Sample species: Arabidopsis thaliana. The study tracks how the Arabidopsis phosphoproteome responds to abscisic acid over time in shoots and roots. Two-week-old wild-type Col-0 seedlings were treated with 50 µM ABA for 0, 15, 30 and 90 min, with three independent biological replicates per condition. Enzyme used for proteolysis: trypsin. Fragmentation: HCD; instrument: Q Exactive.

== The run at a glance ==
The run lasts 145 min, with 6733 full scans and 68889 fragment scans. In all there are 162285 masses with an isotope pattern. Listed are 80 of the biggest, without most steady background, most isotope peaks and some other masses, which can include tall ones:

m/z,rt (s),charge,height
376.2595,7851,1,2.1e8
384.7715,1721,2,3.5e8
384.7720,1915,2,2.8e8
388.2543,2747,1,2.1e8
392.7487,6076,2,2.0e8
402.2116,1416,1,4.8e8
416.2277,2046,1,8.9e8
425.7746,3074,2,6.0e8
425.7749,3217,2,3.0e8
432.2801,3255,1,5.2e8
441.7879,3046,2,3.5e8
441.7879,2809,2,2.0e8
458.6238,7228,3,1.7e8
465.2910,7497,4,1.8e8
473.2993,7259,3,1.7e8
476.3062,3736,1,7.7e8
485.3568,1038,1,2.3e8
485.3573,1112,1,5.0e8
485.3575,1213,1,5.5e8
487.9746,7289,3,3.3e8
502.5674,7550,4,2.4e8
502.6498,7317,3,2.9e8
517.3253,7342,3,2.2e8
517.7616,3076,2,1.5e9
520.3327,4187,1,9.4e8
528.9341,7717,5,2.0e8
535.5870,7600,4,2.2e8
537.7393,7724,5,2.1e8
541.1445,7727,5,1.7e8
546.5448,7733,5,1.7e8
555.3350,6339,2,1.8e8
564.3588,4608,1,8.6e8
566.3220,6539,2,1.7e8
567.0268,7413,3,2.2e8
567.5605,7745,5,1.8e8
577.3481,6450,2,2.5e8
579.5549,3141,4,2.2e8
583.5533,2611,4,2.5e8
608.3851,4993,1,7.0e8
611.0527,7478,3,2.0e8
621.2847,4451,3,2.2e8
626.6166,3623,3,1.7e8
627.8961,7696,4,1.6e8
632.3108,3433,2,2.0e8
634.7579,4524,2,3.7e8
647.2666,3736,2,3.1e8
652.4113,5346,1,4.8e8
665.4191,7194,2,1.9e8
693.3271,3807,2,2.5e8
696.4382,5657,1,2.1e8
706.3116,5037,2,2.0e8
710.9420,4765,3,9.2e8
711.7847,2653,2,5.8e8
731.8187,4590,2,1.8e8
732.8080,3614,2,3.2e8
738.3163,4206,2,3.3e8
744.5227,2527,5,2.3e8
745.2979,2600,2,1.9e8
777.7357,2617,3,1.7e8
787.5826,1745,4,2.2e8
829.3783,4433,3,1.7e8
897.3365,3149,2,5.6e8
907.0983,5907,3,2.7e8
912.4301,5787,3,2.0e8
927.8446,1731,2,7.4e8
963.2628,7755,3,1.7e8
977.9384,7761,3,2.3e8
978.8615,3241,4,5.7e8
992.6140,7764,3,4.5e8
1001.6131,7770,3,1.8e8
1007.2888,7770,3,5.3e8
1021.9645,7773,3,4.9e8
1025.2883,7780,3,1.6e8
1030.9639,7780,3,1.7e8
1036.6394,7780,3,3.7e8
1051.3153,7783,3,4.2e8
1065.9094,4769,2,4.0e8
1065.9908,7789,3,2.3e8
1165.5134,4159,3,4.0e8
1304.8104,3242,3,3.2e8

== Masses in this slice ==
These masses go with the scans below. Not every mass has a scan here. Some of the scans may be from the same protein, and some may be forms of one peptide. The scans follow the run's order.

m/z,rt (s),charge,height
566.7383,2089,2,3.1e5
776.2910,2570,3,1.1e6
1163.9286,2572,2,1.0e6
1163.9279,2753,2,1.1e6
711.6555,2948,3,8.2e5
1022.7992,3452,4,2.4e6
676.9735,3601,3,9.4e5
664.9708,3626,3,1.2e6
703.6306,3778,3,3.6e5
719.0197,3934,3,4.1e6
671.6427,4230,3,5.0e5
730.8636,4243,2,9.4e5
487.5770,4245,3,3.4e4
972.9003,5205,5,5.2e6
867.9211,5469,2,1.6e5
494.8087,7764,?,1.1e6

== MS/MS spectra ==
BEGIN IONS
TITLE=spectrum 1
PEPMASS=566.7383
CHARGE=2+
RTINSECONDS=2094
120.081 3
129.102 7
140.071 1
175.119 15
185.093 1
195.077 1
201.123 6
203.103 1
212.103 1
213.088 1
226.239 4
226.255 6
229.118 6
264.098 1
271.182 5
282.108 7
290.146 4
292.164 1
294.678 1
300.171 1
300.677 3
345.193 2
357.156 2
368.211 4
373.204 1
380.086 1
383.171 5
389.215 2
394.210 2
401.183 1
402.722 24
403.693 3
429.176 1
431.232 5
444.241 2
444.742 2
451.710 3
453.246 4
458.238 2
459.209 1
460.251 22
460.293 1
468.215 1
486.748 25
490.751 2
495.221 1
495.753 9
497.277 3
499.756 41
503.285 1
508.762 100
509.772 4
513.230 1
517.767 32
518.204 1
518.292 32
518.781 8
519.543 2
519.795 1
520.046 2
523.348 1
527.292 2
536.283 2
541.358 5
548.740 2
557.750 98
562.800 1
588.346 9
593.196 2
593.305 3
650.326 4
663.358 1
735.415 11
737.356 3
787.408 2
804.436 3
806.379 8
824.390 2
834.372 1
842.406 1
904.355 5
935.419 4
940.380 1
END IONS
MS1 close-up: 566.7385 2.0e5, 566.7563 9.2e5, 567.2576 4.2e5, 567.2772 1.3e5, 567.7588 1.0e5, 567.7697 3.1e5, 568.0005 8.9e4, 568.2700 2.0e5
Rank 1: VES[+79.9663]SGGFVDR (probable, 85%); or anything else (outside chance, 15%)
Source protein: Glycine-rich protein (At1g67870, A0A178WDW2)
Interpreted peaks: [(120.08, "Imm-F"), (175.12, "y(1)"), (201.12, "a(2)"), (229.12, "b(2)"), (290.15, "y(2)"), (389.22, "y(3)"), (403.69, "y(8)-H3PO4^2+"), (468.22, "y(9)-H3PO4^2+"), (536.28, "y(4)"), (593.31, "y(5)"), (650.33, "y(6)"), (737.36, "y(7)"), (806.38, "y(8)-H3PO4"), (904.36, "y(8)"), (935.42, "y(9)-H3PO4")]

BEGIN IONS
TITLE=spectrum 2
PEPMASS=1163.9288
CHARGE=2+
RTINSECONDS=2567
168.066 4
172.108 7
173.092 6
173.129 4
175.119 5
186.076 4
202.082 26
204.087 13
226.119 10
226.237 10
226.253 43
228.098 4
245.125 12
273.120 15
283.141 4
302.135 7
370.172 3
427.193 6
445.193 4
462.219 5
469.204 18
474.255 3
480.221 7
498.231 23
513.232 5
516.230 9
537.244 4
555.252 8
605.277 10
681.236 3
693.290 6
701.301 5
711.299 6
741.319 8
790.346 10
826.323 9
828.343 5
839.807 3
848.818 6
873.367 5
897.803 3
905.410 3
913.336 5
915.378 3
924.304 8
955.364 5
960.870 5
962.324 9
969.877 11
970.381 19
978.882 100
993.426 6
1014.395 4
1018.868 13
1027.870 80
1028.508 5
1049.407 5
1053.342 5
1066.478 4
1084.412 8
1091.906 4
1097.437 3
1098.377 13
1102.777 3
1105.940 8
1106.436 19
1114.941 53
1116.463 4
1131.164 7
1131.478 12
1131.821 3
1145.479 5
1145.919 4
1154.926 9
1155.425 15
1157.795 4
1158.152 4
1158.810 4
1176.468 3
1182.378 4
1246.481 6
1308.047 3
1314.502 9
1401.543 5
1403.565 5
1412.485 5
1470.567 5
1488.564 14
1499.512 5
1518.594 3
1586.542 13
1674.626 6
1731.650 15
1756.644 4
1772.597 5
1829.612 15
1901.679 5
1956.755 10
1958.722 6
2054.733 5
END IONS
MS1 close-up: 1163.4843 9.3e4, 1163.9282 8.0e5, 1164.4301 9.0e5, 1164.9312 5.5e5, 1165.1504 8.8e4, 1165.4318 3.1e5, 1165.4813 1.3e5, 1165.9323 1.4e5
Rank 1: SGGAPGAGGESSTEEEDES[+79.9663]HDEL (secure, 99%)
Source protein: Heat shock 70 kDa protein BIP2 (BIP2, Q39043)
Interpreted peaks: [(202.08, "b(3)"), (226.12, "int(GAP)"), (245.13, "a(4)"), (273.12, "b(4)"), (283.14, "int(GGAP)"), (370.17, "b(5)"), (427.19, "b(6)"), (469.20, "int(PGAGGE)"), (480.22, "b(7)-H2O"), (498.23, "b(7)"), (513.23, "y(4)"), (537.24, "b(8)-H2O"), (555.25, "b(8)"), (711.30, "y(6)-H3PO4"), (741.32, "b(10)"), (826.32, "y(7)-H3PO4"), (828.34, "b(11)"), (915.38, "b(12)"), (924.30, "y(7)"), (955.36, "y(8)-H3PO4"), (978.88, "y(19)-H3PO4^2+"), (1014.40, "y(20)-H3PO4^2+"), (1018.87, "y(19)-H2O^2+"), (1027.87, "y(19)^2+"), (1049.41, "b(22)-H3PO4^2+"), (1053.34, "y(8)"), (1084.41, "y(9)-H3PO4"), (1091.91, "y(21)^2+"), (1098.38, "b(22)^2+"), (1114.94, "prec-H3PO4^2+"), (1145.48, "b(14)"), (1154.93, "prec-H2O^2+"), (1155.43, "prec-NH3^2+"), (1182.38, "y(9)"), (1314.50, "y(11)-H3PO4"), (1401.54, "y(12)-H3PO4"), (1403.57, "b(16)"), (1412.49, "y(11)"), (1488.56, "y(13)-H3PO4"), (1499.51, "y(12)"), (1518.59, "b(17)"), (1586.54, "y(13)"), (1674.63, "y(15)-H3PO4"), (1731.65, "y(16)-H3PO4"), (1772.60, "y(15)"), (1829.61, "y(16)"), (1956.76, "y(19)-H3PO4"), (2054.73, "y(19)")]

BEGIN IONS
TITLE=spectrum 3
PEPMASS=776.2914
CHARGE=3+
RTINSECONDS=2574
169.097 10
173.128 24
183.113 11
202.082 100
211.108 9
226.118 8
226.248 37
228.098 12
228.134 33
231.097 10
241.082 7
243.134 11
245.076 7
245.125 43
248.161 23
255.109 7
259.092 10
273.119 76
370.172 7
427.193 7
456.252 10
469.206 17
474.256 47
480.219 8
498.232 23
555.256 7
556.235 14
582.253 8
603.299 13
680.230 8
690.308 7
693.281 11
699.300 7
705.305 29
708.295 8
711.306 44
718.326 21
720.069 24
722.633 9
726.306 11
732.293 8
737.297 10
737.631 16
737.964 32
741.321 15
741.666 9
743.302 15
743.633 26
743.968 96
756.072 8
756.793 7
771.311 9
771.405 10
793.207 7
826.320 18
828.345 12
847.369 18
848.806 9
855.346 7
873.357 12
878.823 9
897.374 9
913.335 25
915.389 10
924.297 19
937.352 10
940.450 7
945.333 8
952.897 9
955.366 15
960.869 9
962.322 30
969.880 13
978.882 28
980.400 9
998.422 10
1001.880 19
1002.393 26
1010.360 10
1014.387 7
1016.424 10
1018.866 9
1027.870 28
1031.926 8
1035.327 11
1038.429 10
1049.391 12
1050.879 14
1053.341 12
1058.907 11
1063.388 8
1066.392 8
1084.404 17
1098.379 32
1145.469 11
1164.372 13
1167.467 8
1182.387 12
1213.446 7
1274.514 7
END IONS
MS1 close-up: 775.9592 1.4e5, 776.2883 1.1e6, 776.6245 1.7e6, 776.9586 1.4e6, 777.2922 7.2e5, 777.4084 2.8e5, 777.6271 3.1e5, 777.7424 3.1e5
Same neutral mass as scan 2, in a different charge state and at about the same time. The peaks in common include scan 2's b(11), b(12), b(14), b(22)^2+, y(7), y(8), y(9) and y(19)^2+.
Rank 1: SGGAPGAGGESSTEEEDES[+79.9663]HDEL (secure, 99%)
Source protein: Heat shock 70 kDa protein BIP2 (BIP2, Q39043)
Interpreted peaks: [(169.10, "int(AP)"), (202.08, "b(3)"), (226.12, "int(GAP)"), (231.10, "int(TE)"), (241.08, "int(EE-H2O)"), (243.13, "y(2)-H2O"), (245.08, "int(ED)"), (245.13, "a(4)"), (255.11, "b(4)-H2O"), (259.09, "int(EE)"), (273.12, "b(4)"), (370.17, "b(5)"), (427.19, "b(6)"), (469.21, "int(PGAGGE)"), (480.22, "b(7)-H2O"), (498.23, "b(7)"), (555.26, "b(8)"), (582.25, "y(5)-H3PO4"), (680.23, "y(5)"), (741.32, "b(10)"), (743.63, "prec-H3PO4^3+"), (826.32, "y(7)-H3PO4"), (828.35, "b(11)"), (897.37, "b(12)-H2O"), (915.39, "b(12)"), (924.30, "y(7)"), (955.37, "y(8)-H3PO4"), (978.88, "y(19)-H3PO4^2+"), (998.42, "b(13)-H2O"), (1016.42, "b(13)"), (1018.87, "y(19)-H2O^2+"), (1027.87, "y(19)^2+"), (1035.33, "y(8)-H2O"), (1049.39, "b(22)-H3PO4^2+"), (1053.34, "y(8)"), (1063.39, "y(20)^2+"), (1084.40, "y(9)-H3PO4"), (1098.38, "b(22)^2+"), (1145.47, "b(14)"), (1164.37, "y(9)-H2O"), (1182.39, "y(9)"), (1213.45, "y(10)-H3PO4"), (1274.51, "b(15)")]

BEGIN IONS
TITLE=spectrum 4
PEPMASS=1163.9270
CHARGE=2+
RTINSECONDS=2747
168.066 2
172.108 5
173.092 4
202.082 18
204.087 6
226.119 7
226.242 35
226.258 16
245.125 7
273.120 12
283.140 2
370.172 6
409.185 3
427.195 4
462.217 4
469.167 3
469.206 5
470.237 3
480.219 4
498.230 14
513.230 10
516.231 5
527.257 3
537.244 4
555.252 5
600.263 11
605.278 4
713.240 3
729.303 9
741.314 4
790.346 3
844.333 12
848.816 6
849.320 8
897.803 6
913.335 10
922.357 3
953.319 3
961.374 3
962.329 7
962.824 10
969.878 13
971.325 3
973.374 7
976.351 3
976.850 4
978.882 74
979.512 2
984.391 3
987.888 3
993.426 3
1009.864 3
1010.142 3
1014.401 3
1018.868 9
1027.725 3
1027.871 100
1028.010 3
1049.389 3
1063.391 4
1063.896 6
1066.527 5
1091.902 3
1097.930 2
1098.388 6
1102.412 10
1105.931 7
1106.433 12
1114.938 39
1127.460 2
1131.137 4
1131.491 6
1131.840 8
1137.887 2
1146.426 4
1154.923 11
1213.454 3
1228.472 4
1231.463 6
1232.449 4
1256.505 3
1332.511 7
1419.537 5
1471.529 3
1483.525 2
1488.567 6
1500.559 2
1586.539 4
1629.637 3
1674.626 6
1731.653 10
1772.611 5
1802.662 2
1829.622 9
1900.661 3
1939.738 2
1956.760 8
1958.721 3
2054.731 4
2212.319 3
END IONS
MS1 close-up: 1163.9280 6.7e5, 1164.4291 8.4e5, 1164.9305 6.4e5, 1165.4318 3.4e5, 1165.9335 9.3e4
The same precursor as scan 2, but 3 min later. A modification may sit on another residue here, which would move the fragments between the two sites. The peaks in common include that scan's b(22)^2+, y(4), y(13), y(15), y(16), y(19), y(19)^2+ and y(21)^2+.
Rank 1: SGGAPGAGGES[+79.9663]STEEEDESHDEL (probable, 95%)
Source protein: Heat shock 70 kDa protein BIP2 (BIP2, Q39043)
Interpreted peaks: [(202.08, "b(3)"), (226.12, "int(GAP)"), (245.13, "a(4)"), (273.12, "b(4)"), (283.14, "int(GGAP)"), (370.17, "b(5)"), (409.19, "b(6)-H2O"), (427.20, "b(6)"), (469.17, "int(DESH)"), (469.21, "int(PGAGGE)"), (470.24, "a(7)"), (480.22, "b(7)-H2O"), (498.23, "b(7)"), (513.23, "y(4)"), (527.26, "a(8)"), (537.24, "b(8)-H2O"), (555.25, "b(8)"), (600.26, "y(5)"), (729.30, "y(6)"), (741.31, "b(10)"), (844.33, "y(7)"), (973.37, "y(8)"), (976.35, "b(20)^2+"), (976.85, "b(20)^2+ M+1"), (978.88, "y(19)-H3PO4^2+"), (1014.40, "y(20)-H3PO4^2+"), (1018.87, "y(19)-H2O^2+"), (1027.87, "y(19)^2+"), (1049.39, "b(22)-H3PO4^2+"), (1063.39, "y(20)^2+"), (1063.90, "y(20)^2+ M+1"), (1091.90, "y(21)^2+"), (1098.39, "b(22)^2+"), (1102.41, "y(9)"), (1114.94, "prec-H3PO4^2+"), (1127.46, "b(14)-H3PO4"), (1154.92, "prec-H2O^2+"), (1213.45, "y(10)-H2O"), (1231.46, "y(10)"), (1256.51, "b(15)-H3PO4"), (1332.51, "y(11)"), (1419.54, "y(12)"), (1483.53, "b(16)"), (1488.57, "y(13)-H3PO4"), (1500.56, "b(17)-H3PO4"), (1586.54, "y(13)"), (1674.63, "y(15)-H3PO4"), (1731.65, "y(16)-H3PO4"), (1772.61, "y(15)"), (1829.62, "y(16)"), (1900.66, "y(17)"), (1956.76, "y(19)-H3PO4"), (2054.73, "y(19)")]

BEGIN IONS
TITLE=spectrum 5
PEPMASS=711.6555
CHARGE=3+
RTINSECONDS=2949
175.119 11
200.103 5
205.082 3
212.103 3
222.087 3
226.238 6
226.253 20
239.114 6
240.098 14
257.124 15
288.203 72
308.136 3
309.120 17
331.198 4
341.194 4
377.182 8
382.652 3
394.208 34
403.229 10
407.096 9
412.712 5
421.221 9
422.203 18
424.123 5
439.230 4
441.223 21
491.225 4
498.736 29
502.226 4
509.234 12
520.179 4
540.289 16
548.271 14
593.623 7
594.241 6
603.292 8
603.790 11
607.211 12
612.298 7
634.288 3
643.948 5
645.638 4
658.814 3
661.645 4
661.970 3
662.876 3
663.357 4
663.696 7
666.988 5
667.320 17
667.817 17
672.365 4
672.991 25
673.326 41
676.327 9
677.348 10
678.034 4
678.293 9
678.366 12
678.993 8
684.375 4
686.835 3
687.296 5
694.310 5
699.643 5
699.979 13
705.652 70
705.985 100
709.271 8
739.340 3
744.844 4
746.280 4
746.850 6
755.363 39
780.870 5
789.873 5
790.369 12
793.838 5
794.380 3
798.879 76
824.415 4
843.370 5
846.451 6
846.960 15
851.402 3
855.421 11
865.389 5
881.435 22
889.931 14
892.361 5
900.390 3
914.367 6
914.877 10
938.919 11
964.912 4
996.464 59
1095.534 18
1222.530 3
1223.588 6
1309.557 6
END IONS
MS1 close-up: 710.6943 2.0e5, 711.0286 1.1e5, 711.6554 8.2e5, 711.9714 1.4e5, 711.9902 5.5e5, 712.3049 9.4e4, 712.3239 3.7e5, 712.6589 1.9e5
Rank 1: QQS[+79.9663]LSSAQQVN[+0.9840]GFHHDLR (probable, 90%)
Source protein: Uncharacterized protein At5g60170 (At5g60170, Q0WQI8)
Interpreted peaks: [(175.12, "y(1)"), (200.10, "int(AQ)"), (239.11, "b(2)-H2O"), (240.10, "b(2)-NH3"), (257.12, "b(2)"), (288.20, "y(2)"), (403.23, "y(3)"), (407.10, "b(3)-NH3"), (412.71, "y(6)^2+"), (424.12, "b(3)"), (439.23, "b(4)-H3PO4"), (441.22, "y(7)^2+"), (498.74, "y(8)^2+"), (520.18, "b(4)-NH3"), (540.29, "y(4)"), (548.27, "y(9)^2+"), (603.29, "y(10)-H2O^2+"), (603.79, "y(10)-NH3^2+"), (607.21, "b(5)-NH3"), (612.30, "y(10)^2+"), (667.32, "y(11)-H2O^2+"), (667.82, "y(11)-NH3^2+"), (676.33, "y(11)^2+"), (677.35, "y(5)"), (678.99, "prec-H3PO4^3+"), (705.65, "prec-H2O^3+"), (705.99, "prec-NH3^3+"), (746.85, "y(13)-NH3^2+"), (755.36, "y(13)^2+"), (789.87, "y(14)-H2O^2+"), (790.37, "y(14)-NH3^2+"), (798.88, "y(14)^2+"), (824.42, "y(6)"), (855.42, "y(15)^2+"), (881.44, "y(7)"), (889.93, "y(16)-H3PO4^2+"), (892.36, "b(8)-H2O"), (914.37, "b(16)-H2O^2+"), (914.88, "b(16)-H2O^2+ M+1"), (938.92, "y(16)^2+"), (996.46, "y(8)"), (1095.53, "y(9)"), (1223.59, "y(10)")]

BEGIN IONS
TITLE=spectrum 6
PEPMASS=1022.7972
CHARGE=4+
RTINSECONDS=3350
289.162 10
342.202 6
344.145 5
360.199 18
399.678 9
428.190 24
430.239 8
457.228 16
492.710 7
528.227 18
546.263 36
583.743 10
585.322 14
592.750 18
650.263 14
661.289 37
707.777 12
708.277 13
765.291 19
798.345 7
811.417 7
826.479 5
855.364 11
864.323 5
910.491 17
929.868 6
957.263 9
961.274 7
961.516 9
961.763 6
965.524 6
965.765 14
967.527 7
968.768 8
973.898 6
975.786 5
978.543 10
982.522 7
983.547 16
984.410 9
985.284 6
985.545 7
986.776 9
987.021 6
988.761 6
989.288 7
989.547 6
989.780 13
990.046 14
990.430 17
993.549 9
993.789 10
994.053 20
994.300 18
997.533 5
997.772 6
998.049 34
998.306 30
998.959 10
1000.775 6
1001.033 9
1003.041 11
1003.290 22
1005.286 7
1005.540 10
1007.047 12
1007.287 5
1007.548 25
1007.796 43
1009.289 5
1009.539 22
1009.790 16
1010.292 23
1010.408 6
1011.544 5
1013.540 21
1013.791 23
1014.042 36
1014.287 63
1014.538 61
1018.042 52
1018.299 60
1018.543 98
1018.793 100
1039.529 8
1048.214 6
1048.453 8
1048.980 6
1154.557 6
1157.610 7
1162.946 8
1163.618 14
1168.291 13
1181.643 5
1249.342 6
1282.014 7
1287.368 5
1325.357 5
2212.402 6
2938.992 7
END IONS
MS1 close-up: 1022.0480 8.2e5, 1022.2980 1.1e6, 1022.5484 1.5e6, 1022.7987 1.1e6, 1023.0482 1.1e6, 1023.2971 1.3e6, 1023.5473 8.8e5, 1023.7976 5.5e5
Rank 1: unassigned

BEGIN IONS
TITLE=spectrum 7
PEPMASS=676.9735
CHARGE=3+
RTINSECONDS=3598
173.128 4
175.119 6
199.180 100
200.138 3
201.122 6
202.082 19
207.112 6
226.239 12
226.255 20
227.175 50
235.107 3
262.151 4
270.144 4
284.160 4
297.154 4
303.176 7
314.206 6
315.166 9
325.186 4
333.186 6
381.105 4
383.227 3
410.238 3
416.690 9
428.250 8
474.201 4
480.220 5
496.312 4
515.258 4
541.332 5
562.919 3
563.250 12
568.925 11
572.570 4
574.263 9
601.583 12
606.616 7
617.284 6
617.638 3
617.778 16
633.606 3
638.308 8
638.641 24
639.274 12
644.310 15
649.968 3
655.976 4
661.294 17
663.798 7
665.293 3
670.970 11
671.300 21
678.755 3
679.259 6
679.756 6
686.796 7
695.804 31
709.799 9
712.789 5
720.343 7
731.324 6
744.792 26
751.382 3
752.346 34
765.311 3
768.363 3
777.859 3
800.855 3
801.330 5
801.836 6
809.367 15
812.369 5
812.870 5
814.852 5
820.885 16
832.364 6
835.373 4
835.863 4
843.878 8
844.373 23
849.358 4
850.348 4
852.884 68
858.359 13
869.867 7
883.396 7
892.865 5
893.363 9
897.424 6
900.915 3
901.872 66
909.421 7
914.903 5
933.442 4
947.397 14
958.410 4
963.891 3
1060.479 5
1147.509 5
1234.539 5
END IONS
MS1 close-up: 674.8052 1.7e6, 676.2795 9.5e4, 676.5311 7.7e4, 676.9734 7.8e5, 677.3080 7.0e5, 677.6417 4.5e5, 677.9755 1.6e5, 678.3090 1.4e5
Rank 1: LLSNLS[+79.9663]SSSLDTNHM[+15.9949]ASR (probable, 95%)
Source protein: Uncharacterized protein At5g60170 (At5g60170, Q0WQI8)
Interpreted peaks: [(173.13, "int(LS-CO)"), (175.12, "y(1)"), (199.18, "a(2)"), (201.12, "int(LS)"), (202.08, "int(SN)"), (227.18, "b(2)"), (262.15, "y(2)"), (297.15, "int(LSN-H2O)"), (314.21, "b(3)"), (315.17, "int(LSN)"), (333.19, "y(3)"), (410.24, "b(4)-H2O"), (416.69, "y(7)^2+"), (428.25, "b(4)"), (474.20, "y(8)^2+"), (480.22, "y(4)"), (541.33, "b(5)"), (572.57, "y(15)^3+"), (574.26, "y(10)^2+"), (601.58, "y(16)^3+"), (617.28, "y(5)"), (617.78, "y(11)^2+"), (639.27, "y(17)^3+"), (644.31, "prec-H3PO4^3+"), (661.29, "y(12)^2+"), (670.97, "prec-H2O^3+"), (671.30, "prec-NH3^3+"), (695.80, "y(13)-H3PO4^2+"), (712.79, "y(13)-CH4SO^2+"), (731.32, "y(6)"), (744.79, "y(13)^2+"), (752.35, "y(14)-H3PO4^2+"), (801.33, "y(14)^2+"), (801.84, "y(14)^2+ M+1"), (809.37, "y(15)-H3PO4^2+"), (832.36, "y(7)"), (849.36, "y(15)-H2O^2+"), (852.88, "y(16)-H3PO4^2+"), (858.36, "y(15)^2+"), (869.87, "y(16)-CH4SO^2+"), (883.40, "y(8)-CH4SO"), (892.87, "y(16)-H2O^2+"), (893.36, "y(16)-NH3^2+"), (901.87, "y(16)^2+"), (909.42, "y(17)-H3PO4^2+"), (947.40, "y(8)"), (958.41, "y(17)^2+"), (1060.48, "y(9)"), (1147.51, "y(10)"), (1234.54, "y(11)")]

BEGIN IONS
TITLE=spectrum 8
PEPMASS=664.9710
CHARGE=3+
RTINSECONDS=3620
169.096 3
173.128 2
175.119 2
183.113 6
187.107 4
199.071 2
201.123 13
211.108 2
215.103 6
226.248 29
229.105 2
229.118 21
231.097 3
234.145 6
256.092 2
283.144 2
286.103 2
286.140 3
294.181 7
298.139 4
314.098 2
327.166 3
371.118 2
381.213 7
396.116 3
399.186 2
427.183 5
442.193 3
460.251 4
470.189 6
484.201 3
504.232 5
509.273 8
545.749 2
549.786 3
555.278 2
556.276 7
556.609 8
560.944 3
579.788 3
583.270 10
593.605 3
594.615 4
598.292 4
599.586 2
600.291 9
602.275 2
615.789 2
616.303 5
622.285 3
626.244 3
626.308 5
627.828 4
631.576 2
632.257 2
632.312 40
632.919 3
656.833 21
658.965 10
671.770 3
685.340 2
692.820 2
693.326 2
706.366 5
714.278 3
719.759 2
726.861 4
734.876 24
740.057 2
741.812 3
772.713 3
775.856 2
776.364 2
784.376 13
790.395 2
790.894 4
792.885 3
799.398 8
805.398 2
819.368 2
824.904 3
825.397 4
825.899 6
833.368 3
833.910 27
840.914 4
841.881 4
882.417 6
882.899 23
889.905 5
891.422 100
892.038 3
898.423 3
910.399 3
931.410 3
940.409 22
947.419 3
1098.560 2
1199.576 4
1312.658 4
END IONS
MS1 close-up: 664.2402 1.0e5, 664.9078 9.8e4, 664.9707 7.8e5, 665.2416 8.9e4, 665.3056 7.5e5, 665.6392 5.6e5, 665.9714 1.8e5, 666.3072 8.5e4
Rank 1: none found

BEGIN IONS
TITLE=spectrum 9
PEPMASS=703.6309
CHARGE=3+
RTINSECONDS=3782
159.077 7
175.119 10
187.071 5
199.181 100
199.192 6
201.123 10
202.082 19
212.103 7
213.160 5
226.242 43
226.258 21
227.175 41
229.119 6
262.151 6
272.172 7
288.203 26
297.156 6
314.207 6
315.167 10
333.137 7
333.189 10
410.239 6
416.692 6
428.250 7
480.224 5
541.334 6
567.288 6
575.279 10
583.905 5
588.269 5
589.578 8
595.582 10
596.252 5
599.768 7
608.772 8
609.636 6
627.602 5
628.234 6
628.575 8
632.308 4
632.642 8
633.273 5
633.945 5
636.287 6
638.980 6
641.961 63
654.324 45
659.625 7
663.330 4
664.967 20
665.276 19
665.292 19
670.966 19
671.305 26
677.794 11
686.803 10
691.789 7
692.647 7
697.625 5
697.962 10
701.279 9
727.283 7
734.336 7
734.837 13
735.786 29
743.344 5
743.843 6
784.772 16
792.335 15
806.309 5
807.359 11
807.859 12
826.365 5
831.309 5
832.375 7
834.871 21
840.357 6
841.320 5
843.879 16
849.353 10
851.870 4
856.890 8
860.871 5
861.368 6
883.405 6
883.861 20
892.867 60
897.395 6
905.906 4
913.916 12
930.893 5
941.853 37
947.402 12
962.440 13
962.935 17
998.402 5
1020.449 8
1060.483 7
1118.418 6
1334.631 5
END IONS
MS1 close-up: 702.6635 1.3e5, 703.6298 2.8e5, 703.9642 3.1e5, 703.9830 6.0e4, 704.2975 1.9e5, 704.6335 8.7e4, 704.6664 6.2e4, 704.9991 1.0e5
Rank 1: LLSNLS[+79.9663]SSS[+79.9663]LDTNHM[+15.9949]ASR (uncertain, 40%); or LLSNLS[+79.9663]SS[+79.9663]SLDTNHM[+15.9949]ASR (outside chance, 35%); or LLSNLSS[+79.9663]S[+79.9663]SLDTNHM[+15.9949]ASR (outside chance, 10%); or LLSNLSS[+79.9663]SS[+79.9663]LDTNHM[+15.9949]ASR (outside chance, 10%)
Positional isomers that this scan does not fully resolve.
Source protein: Uncharacterized protein At5g60170 (At5g60170, Q0WQI8)
Interpreted peaks (best match): [(175.12, "y(1)"), (199.18, "a(2)"), (227.18, "b(2)"), (262.15, "y(2)"), (297.16, "int(LSN-H2O)"), (314.21, "b(3)"), (315.17, "int(LSN)"), (333.19, "y(3)"), (410.24, "b(4)-H2O"), (416.69, "y(7)^2+"), (428.25, "b(4)"), (480.22, "y(4)"), (541.33, "b(5)"), (608.77, "y(11)-H3PO4^2+"), (670.97, "prec-H3PO4^3+"), (671.31, "prec-H3PO4^3+ M+1"), (697.63, "prec-H2O^3+"), (697.96, "prec-H2O^3+ M+1"), (701.28, "y(12)^2+"), (735.79, "y(13)-H3PO4^2+"), (784.77, "y(13)^2+"), (792.34, "y(14)-H3PO4^2+"), (832.38, "y(7)"), (841.32, "y(14)^2+"), (849.35, "y(15)-H3PO4^2+"), (883.41, "y(8)-CH4SO"), (892.87, "y(16)-H3PO4^2+"), (941.85, "y(16)^2+"), (947.40, "y(8)"), (998.40, "y(17)^2+"), (1060.48, "y(9)")]

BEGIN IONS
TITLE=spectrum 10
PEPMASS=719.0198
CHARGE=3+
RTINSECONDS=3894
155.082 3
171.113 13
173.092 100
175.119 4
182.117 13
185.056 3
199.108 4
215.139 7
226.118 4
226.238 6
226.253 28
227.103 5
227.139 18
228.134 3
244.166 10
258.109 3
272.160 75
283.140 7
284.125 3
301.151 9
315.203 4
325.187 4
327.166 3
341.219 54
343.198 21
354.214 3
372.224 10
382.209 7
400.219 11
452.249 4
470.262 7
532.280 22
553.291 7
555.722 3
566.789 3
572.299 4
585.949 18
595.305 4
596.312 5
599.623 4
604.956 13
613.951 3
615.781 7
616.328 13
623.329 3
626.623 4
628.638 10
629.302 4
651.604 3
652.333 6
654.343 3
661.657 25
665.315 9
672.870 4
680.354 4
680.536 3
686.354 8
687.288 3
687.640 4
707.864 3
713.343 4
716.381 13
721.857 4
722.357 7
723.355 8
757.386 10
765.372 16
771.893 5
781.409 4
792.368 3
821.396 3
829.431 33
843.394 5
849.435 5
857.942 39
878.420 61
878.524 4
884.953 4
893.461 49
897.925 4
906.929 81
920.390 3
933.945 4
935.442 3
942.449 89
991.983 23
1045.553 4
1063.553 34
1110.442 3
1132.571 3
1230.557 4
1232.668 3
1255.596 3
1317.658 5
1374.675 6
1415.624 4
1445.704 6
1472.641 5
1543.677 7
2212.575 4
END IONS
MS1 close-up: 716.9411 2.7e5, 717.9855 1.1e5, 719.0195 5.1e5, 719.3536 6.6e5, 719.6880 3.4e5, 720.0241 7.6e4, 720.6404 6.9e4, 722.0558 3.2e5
Rank 1: TAVAGPESIVS[+79.9663]PPRNEEPPK (secure, 99%)
Source protein: hypothetical protein (At3g48450, A0A654FIB0)
Interpreted peaks: [(155.08, "b(2)-H2O"), (171.11, "y(3)^2+"), (173.09, "b(2)"), (199.11, "int(PE-CO)"), (226.12, "int(AGP)"), (227.10, "int(PE)"), (227.14, "y(2)-NH3"), (228.13, "int(VAG)"), (244.17, "y(2)"), (272.16, "b(3)"), (284.13, "int(GPE)"), (315.20, "a(4)"), (325.19, "b(4)-H2O"), (341.22, "y(3)"), (343.20, "b(4)"), (372.22, "a(5)"), (382.21, "b(5)-H2O"), (400.22, "b(5)"), (452.25, "y(4)-H2O"), (470.26, "y(4)"), (532.28, "y(9)^2+"), (566.79, "y(10)-H3PO4^2+"), (615.78, "y(10)^2+"), (616.33, "y(11)-H3PO4^2+"), (628.64, "y(17)^3+"), (661.66, "y(18)^3+"), (665.32, "y(11)^2+"), (672.87, "b(14)-H3PO4^2+"), (686.35, "prec-H3PO4^3+"), (713.34, "b(8)"), (716.38, "y(13)-H3PO4^2+"), (721.86, "b(14)^2+"), (722.36, "b(14)^2+ M+1"), (765.37, "y(13)^2+"), (829.43, "y(15)-H3PO4^2+"), (843.39, "b(16)^2+"), (857.94, "y(16)-H3PO4^2+"), (878.42, "y(15)^2+"), (893.46, "y(17)-H3PO4^2+"), (897.93, "y(16)-H2O^2+"), (906.93, "y(16)^2+"), (942.45, "y(17)^2+"), (991.98, "y(18)^2+"), (1063.55, "y(9)"), (1132.57, "y(10)-H3PO4"), (1230.56, "y(10)")]

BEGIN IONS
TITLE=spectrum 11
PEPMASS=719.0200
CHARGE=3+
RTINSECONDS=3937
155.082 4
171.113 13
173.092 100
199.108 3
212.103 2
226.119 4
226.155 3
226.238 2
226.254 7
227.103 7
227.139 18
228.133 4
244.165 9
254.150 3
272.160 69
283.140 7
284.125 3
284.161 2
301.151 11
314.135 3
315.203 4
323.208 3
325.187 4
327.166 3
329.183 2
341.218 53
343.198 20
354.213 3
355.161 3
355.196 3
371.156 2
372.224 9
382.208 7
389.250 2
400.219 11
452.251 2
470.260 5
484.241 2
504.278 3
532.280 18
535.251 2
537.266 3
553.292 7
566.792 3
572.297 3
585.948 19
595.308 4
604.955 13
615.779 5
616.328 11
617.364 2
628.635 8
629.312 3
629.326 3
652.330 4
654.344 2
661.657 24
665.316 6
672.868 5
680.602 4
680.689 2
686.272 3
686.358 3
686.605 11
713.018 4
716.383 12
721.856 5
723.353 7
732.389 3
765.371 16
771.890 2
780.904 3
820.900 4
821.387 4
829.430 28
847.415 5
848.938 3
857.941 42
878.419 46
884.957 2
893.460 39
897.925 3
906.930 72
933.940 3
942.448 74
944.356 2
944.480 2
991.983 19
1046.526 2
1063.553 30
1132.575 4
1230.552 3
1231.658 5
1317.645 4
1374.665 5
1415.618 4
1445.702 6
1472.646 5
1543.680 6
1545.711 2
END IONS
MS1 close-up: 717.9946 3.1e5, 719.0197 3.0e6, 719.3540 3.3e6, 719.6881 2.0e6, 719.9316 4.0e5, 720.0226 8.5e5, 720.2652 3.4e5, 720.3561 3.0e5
Same precursor as scan 10. The peaks in common include scan 10's y(11)^2+, y(13)^2+, y(15)^2+, y(16)^2+, y(17)^2+, y(17)^3+, y(18)^2+ and y(18)^3+.
Rank 1: TAVAGPESIVS[+79.9663]PPRNEEPPK (secure, 99%)
Source protein: hypothetical protein (At3g48450, A0A654FIB0)
Interpreted peaks: [(155.08, "b(2)-H2O"), (171.11, "y(3)^2+"), (173.09, "b(2)"), (199.11, "int(PE-CO)"), (226.12, "int(AGP)"), (226.16, "y(2)-H2O"), (227.10, "int(PE)"), (227.14, "y(2)-NH3"), (228.13, "int(VAG)"), (244.17, "y(2)"), (254.15, "b(3)-H2O"), (272.16, "b(3)"), (284.13, "int(GPE)"), (314.14, "int(PES)"), (315.20, "a(4)"), (323.21, "y(3)-H2O"), (325.19, "b(4)-H2O"), (341.22, "y(3)"), (343.20, "b(4)"), (355.16, "int(AGPE)"), (371.16, "int(GPES)"), (372.22, "a(5)"), (382.21, "b(5)-H2O"), (400.22, "b(5)"), (452.25, "y(4)-H2O"), (470.26, "y(4)"), (532.28, "y(9)^2+"), (566.79, "y(10)-H3PO4^2+"), (615.78, "y(10)^2+"), (616.33, "y(11)-H3PO4^2+"), (628.64, "y(17)^3+"), (661.66, "y(18)^3+"), (665.32, "y(11)^2+"), (672.87, "b(14)-H3PO4^2+"), (686.36, "prec-H3PO4^3+"), (713.02, "prec-H2O^3+"), (716.38, "y(13)-H3PO4^2+"), (721.86, "b(14)^2+"), (765.37, "y(13)^2+"), (780.90, "y(14)-H3PO4^2+"), (821.39, "y(14)-NH3^2+"), (829.43, "y(15)-H3PO4^2+"), (857.94, "y(16)-H3PO4^2+"), (878.42, "y(15)^2+"), (893.46, "y(17)-H3PO4^2+"), (897.93, "y(16)-H2O^2+"), (906.93, "y(16)^2+"), (933.94, "y(17)-NH3^2+"), (942.45, "y(17)^2+"), (991.98, "y(18)^2+"), (1046.53, "y(9)-NH3"), (1063.55, "y(9)"), (1132.58, "y(10)-H3PO4"), (1230.55, "y(10)")]

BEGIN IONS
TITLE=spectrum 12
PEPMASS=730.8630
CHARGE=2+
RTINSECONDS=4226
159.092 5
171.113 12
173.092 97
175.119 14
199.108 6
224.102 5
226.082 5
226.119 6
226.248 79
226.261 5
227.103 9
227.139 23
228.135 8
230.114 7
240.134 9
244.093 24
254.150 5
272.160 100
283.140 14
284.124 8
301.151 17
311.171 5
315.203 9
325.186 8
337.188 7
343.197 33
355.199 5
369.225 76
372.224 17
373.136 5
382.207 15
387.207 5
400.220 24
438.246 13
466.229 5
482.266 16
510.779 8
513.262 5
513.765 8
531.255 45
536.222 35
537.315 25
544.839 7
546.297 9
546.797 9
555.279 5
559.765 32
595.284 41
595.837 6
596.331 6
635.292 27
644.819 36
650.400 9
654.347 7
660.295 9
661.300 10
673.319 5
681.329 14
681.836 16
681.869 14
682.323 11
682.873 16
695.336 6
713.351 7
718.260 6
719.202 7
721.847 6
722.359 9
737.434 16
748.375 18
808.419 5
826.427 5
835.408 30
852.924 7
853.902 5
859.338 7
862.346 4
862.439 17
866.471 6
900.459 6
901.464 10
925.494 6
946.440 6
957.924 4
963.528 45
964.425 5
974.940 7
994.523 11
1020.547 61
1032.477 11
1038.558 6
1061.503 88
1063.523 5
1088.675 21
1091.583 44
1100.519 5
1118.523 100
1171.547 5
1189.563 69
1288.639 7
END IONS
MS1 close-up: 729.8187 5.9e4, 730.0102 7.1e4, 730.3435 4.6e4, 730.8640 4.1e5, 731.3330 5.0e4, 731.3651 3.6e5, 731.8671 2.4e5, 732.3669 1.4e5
Against scan 10, this peptide measures about 694.33 Da lighter. Shared peaks include that scan's b(2), b(3), b(4), b(5) and b(8). Moved by the same mass, divided by the ion's charge: scan 10's y(9) to 369.23 (y(3) here), y(10) to 536.22 (y(4) here), y(15)^2+ to 531.26 (y(9)^2+ here), y(16)^2+ to 559.77 (y(10)^2+ here), y(17)^2+ to 595.28 (y(11)^2+ here).
Rank 1: TAVAGPESIVS[+79.9663]PPR (secure, 99%)
Source protein: hypothetical protein (At3g48450, A0A654FIB0)
Interpreted peaks: [(171.11, "int(AV)"), (173.09, "b(2)"), (175.12, "y(1)"), (199.11, "int(PE-CO)"), (226.12, "int(AGP)"), (227.10, "int(PE)"), (228.14, "int(VAG)"), (254.15, "b(3)-H2O"), (272.16, "b(3)"), (284.12, "int(GPE)"), (315.20, "a(4)"), (325.19, "b(4)-H2O"), (343.20, "b(4)"), (369.23, "y(3)"), (372.22, "a(5)"), (382.21, "b(5)-H2O"), (400.22, "b(5)"), (438.25, "y(4)-H3PO4"), (482.27, "y(9)-H3PO4^2+"), (510.78, "y(10)-H3PO4^2+"), (531.26, "y(9)^2+"), (536.22, "y(4)"), (537.32, "y(5)-H3PO4"), (546.30, "y(11)-H3PO4^2+"), (546.80, "y(11)-H3PO4^2+ M+1"), (559.77, "y(10)^2+"), (595.28, "y(11)^2+"), (635.29, "y(5)"), (644.82, "y(12)^2+"), (650.40, "y(6)-H3PO4"), (681.87, "prec-H3PO4^2+"), (695.34, "b(8)-H2O"), (713.35, "b(8)"), (737.43, "y(7)-H3PO4"), (748.38, "y(6)"), (808.42, "b(9)-H2O"), (826.43, "b(9)"), (835.41, "y(7)"), (866.47, "y(8)-H3PO4"), (925.49, "b(10)"), (946.44, "y(8)-H2O"), (963.53, "y(9)-H3PO4"), (994.52, "b(11)-H3PO4"), (1020.55, "y(10)-H3PO4"), (1061.50, "y(9)"), (1091.58, "b(12)-H3PO4"), (1100.52, "y(10)-H2O"), (1118.52, "y(10)"), (1171.55, "b(12)-H2O"), (1288.64, "y(12)")]

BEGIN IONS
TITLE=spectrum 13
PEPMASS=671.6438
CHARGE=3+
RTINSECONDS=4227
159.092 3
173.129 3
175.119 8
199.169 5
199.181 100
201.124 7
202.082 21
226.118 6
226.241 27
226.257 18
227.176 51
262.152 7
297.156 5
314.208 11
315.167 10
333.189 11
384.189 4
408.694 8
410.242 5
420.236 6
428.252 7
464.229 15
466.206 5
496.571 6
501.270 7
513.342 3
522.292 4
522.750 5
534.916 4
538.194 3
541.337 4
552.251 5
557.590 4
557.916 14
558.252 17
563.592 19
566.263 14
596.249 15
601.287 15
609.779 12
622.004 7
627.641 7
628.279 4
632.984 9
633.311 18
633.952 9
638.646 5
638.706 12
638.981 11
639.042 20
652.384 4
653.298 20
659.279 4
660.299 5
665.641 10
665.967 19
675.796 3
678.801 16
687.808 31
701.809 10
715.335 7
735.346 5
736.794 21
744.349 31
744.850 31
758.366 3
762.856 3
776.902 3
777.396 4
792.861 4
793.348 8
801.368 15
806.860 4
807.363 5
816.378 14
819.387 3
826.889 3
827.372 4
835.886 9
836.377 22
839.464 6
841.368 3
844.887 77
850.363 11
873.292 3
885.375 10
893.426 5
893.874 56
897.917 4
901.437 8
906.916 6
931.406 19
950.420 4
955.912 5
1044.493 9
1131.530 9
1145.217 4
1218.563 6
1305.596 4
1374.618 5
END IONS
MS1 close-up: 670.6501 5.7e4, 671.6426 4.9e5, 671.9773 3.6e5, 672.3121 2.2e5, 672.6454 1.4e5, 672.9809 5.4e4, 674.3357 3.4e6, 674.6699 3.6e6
Relative to scan 7, the neutral mass is about 15.99 Da lighter. The peaks in common include that scan's b(2), b(3), b(4), b(5), y(1), y(2) and y(3). Moved by the same mass, divided by the ion's charge: that scan's y(4) to 464.23, y(5) to 601.29, y(6) to 715.34, y(7) to 816.38, y(7)^2+ to 408.69.
Rank 1: LLSNLS[+79.9663]SSSLDTNHMASR (secure, 98%)
Source protein: Uncharacterized protein At5g60170 (At5g60170, Q0WQI8)
Interpreted peaks: [(173.13, "int(LS-CO)"), (175.12, "y(1)"), (199.18, "a(2)"), (201.12, "int(LS)"), (202.08, "int(SN)"), (227.18, "b(2)"), (262.15, "y(2)"), (297.16, "int(LSN-H2O)"), (314.21, "b(3)"), (315.17, "int(LSN)"), (333.19, "y(3)"), (408.69, "y(7)^2+"), (410.24, "b(4)-H2O"), (428.25, "b(4)"), (464.23, "y(4)"), (466.21, "y(8)^2+"), (513.34, "a(5)"), (522.75, "y(9)^2+"), (541.34, "b(5)"), (566.26, "y(10)^2+"), (601.29, "y(5)"), (609.78, "y(11)^2+"), (633.95, "y(17)^3+"), (638.98, "prec-H3PO4^3+"), (653.30, "y(12)^2+"), (665.64, "prec-H2O^3+"), (665.97, "prec-NH3^3+"), (687.81, "y(13)-H3PO4^2+"), (715.34, "y(6)"), (736.79, "y(13)^2+"), (744.35, "y(14)-H3PO4^2+"), (744.85, "y(14)-H3PO4^2+ M+1"), (793.35, "y(14)^2+"), (801.37, "y(15)-H3PO4^2+"), (816.38, "y(7)"), (841.37, "y(15)-H2O^2+"), (844.89, "y(16)-H3PO4^2+"), (850.36, "y(15)^2+"), (885.38, "y(16)-NH3^2+"), (893.87, "y(16)^2+"), (901.44, "y(17)-H3PO4^2+"), (931.41, "y(8)"), (950.42, "y(17)^2+"), (1044.49, "y(9)"), (1131.53, "y(10)"), (1218.56, "y(11)"), (1305.60, "y(12)"), (1374.62, "y(13)-H3PO4")]

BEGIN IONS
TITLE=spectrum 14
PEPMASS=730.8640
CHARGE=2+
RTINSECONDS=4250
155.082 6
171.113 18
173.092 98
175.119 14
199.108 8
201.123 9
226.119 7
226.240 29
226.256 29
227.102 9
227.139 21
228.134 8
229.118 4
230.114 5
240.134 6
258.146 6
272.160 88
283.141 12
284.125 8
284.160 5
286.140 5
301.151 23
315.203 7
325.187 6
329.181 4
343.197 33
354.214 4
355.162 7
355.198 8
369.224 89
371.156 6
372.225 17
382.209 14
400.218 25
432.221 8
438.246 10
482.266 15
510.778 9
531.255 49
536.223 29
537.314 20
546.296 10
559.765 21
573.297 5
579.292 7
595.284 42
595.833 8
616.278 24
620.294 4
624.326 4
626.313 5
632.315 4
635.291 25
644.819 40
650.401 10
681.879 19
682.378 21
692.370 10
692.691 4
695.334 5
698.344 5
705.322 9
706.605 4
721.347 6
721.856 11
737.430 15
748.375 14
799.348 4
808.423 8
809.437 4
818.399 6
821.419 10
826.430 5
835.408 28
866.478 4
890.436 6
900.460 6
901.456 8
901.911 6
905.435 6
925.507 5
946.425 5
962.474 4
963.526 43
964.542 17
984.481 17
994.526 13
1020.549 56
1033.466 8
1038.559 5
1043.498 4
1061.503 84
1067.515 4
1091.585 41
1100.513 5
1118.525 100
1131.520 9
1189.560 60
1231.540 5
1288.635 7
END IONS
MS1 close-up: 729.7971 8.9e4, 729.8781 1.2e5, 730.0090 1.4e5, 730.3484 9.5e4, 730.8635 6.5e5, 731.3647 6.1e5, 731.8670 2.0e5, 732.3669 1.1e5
Same precursor as scan 12 and at about the same time. Recurring here: scan 12's y(7), y(9), y(9)^2+, y(10), y(10)^2+, y(11)^2+, y(12) and y(12)^2+.
Rank 1: TAVAGPESIVS[+79.9663]PPR (secure, 99%)
Source protein: hypothetical protein (At3g48450, A0A654FIB0)
Interpreted peaks: [(155.08, "b(2)-H2O"), (171.11, "int(AV)"), (173.09, "b(2)"), (175.12, "y(1)"), (199.11, "int(PE-CO)"), (201.12, "int(SI)"), (226.12, "int(AGP)"), (227.10, "int(PE)"), (228.13, "int(VAG)"), (272.16, "b(3)"), (284.13, "int(GPE)"), (315.20, "a(4)"), (325.19, "b(4)-H2O"), (343.20, "b(4)"), (355.16, "int(AGPE)"), (369.22, "y(3)"), (371.16, "int(GPES)"), (372.23, "a(5)"), (382.21, "b(5)-H2O"), (400.22, "b(5)"), (438.25, "y(4)-H3PO4"), (482.27, "y(9)-H3PO4^2+"), (510.78, "y(10)-H3PO4^2+"), (531.26, "y(9)^2+"), (536.22, "y(4)"), (537.31, "y(5)-H3PO4"), (546.30, "y(11)-H3PO4^2+"), (559.77, "y(10)^2+"), (595.28, "y(11)^2+"), (595.83, "y(12)-H3PO4^2+"), (626.31, "b(7)"), (635.29, "y(5)"), (644.82, "y(12)^2+"), (650.40, "y(6)-H3PO4"), (681.88, "prec-H3PO4^2+"), (682.38, "prec-H3PO4^2+ M+1"), (695.33, "b(8)-H2O"), (721.86, "prec-H2O^2+"), (737.43, "y(7)-H3PO4"), (748.38, "y(6)"), (808.42, "b(9)-H2O"), (826.43, "b(9)"), (835.41, "y(7)"), (866.48, "y(8)-H3PO4"), (925.51, "b(10)"), (963.53, "y(9)-H3PO4"), (994.53, "b(11)-H3PO4"), (1020.55, "y(10)-H3PO4"), (1043.50, "y(9)-H2O"), (1061.50, "y(9)"), (1100.51, "y(10)-H2O"), (1118.53, "y(10)"), (1189.56, "b(12)"), (1288.64, "y(12)")]

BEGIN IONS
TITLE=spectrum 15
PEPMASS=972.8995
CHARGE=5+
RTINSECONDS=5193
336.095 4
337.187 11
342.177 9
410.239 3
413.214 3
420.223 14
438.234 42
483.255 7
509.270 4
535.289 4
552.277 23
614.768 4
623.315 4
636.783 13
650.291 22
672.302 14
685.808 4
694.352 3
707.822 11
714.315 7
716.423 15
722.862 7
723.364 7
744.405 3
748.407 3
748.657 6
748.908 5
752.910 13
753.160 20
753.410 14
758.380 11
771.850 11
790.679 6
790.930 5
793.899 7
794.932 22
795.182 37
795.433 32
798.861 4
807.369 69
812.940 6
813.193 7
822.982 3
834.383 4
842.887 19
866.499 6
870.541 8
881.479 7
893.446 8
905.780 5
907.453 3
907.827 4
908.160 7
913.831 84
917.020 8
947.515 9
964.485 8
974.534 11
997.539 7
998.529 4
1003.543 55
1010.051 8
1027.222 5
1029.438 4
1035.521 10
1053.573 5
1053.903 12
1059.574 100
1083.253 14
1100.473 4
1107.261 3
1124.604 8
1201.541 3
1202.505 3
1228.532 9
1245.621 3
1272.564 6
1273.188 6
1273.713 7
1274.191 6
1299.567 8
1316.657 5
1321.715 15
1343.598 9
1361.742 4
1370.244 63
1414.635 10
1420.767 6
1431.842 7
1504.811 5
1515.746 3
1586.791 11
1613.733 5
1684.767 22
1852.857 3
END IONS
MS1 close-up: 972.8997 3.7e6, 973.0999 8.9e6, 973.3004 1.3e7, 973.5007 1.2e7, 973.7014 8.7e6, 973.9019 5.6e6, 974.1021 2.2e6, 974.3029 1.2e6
Rank 1: unidentified

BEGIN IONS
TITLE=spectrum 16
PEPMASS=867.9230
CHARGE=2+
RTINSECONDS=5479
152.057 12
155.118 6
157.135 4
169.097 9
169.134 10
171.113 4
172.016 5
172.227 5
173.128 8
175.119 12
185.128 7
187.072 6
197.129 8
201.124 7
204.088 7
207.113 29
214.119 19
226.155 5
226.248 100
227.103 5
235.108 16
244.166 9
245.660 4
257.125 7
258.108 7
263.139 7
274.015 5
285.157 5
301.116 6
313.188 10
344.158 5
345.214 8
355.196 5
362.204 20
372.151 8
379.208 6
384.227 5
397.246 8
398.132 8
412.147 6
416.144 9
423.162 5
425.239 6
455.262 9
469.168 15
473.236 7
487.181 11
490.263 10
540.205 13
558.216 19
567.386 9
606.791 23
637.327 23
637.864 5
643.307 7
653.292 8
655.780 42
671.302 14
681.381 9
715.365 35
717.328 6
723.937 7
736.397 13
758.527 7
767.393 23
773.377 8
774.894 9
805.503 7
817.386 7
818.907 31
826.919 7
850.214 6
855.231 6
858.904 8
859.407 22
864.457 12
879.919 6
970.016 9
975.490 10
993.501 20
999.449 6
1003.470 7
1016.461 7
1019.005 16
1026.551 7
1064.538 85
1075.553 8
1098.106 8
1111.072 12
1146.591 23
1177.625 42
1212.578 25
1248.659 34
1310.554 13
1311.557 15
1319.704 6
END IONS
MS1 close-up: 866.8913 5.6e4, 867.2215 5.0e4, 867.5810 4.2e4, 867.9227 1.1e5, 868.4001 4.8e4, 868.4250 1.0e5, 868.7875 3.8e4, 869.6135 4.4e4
Rank 1: ADGN[+0.9840]GAAIAEQVFQNTK (probable, 95%)
Source protein: Guanosine deaminase (GSDA, Q94BU8)
Interpreted peaks: [(187.07, "b(2)"), (301.12, "int(GN[+0.9840]GA)"), (313.19, "int(GAAI)"), (344.16, "int(QNT)"), (362.20, "y(3)"), (398.13, "b(5)-H2O"), (416.14, "b(5)"), (469.17, "b(6)-H2O"), (473.24, "y(4)-NH3"), (487.18, "b(6)"), (490.26, "y(4)"), (540.21, "b(7)-H2O"), (558.22, "b(7)"), (637.33, "y(5)"), (643.31, "a(8)"), (653.29, "b(8)-H2O"), (671.30, "b(8)"), (736.40, "y(6)"), (774.89, "y(15)^2+"), (858.90, "prec-H2O^2+"), (859.41, "prec-NH3^2+"), (864.46, "y(7)"), (975.49, "y(8)-H2O"), (993.50, "y(8)"), (999.45, "b(11)"), (1064.54, "y(9)"), (1177.63, "y(10)"), (1248.66, "y(11)"), (1319.70, "y(12)")]

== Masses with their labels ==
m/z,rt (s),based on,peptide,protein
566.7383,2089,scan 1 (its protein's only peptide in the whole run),VES[+79.9663]SGGFVDR,Glycine-rich protein (A0A178WDW2) (rests on one peptide)
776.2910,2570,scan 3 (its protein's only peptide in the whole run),SGGAPGAGGESSTEEEDES[+79.9663]HDEL,BIP2 (rests on one peptide)
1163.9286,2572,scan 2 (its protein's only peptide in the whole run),SGGAPGAGGESSTEEEDES[+79.9663]HDEL,BIP2 (rests on one peptide)
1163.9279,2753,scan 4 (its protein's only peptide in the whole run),SGGAPGAGGES[+79.9663]STEEEDESHDEL,BIP2 (rests on one peptide)
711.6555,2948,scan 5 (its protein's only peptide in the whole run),QQS[+79.9663]LSSAQQVN[+0.9840]GFHHDLR,Uncharacterized protein At5g60170 (Q0WQI8) (rests on one peptide)
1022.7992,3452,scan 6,unknown,-
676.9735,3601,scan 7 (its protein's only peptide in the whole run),LLSNLS[+79.9663]SSSLDTNHM[+15.9949]ASR,Uncharacterized protein At5g60170 (Q0WQI8) (rests on one peptide)
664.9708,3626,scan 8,unknown,-
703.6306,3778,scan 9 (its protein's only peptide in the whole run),LLSNLS[+79.9663]SSS[+79.9663]LDTNHM[+15.9949]ASR (site uncertain),Uncharacterized protein At5g60170 (Q0WQI8) (rests on one peptide)
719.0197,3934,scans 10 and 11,TAVAGPESIVS[+79.9663]PPRNEEPPK,hypothetical protein (A0A654FIB0)
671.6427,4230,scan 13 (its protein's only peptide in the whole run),LLSNLS[+79.9663]SSSLDTNHMASR,Uncharacterized protein At5g60170 (Q0WQI8) (rests on one peptide)
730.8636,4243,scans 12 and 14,TAVAGPESIVS[+79.9663]PPR,hypothetical protein (A0A654FIB0)
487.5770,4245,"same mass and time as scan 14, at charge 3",TAVAGPESIVS[+79.9663]PPR,hypothetical protein (A0A654FIB0)
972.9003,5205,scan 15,unknown,-
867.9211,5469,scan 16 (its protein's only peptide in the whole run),ADGN[+0.9840]GAAIAEQVFQNTK,GSDA (rests on one peptide)
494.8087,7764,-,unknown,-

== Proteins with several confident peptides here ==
- Scans 5, 7, 9 and 13: 2 peptides of Uncharacterized protein At5g60170 (At5g60170, Q0WQI8). These scans cover residues 609-626 and 906-923 of its 1025 residues.
- Scans 10, 11, 12 and 14: 2 peptides of hypothetical protein (At3g48450, A0A654FIB0). These scans cover residues 43-62 of its 89 residues.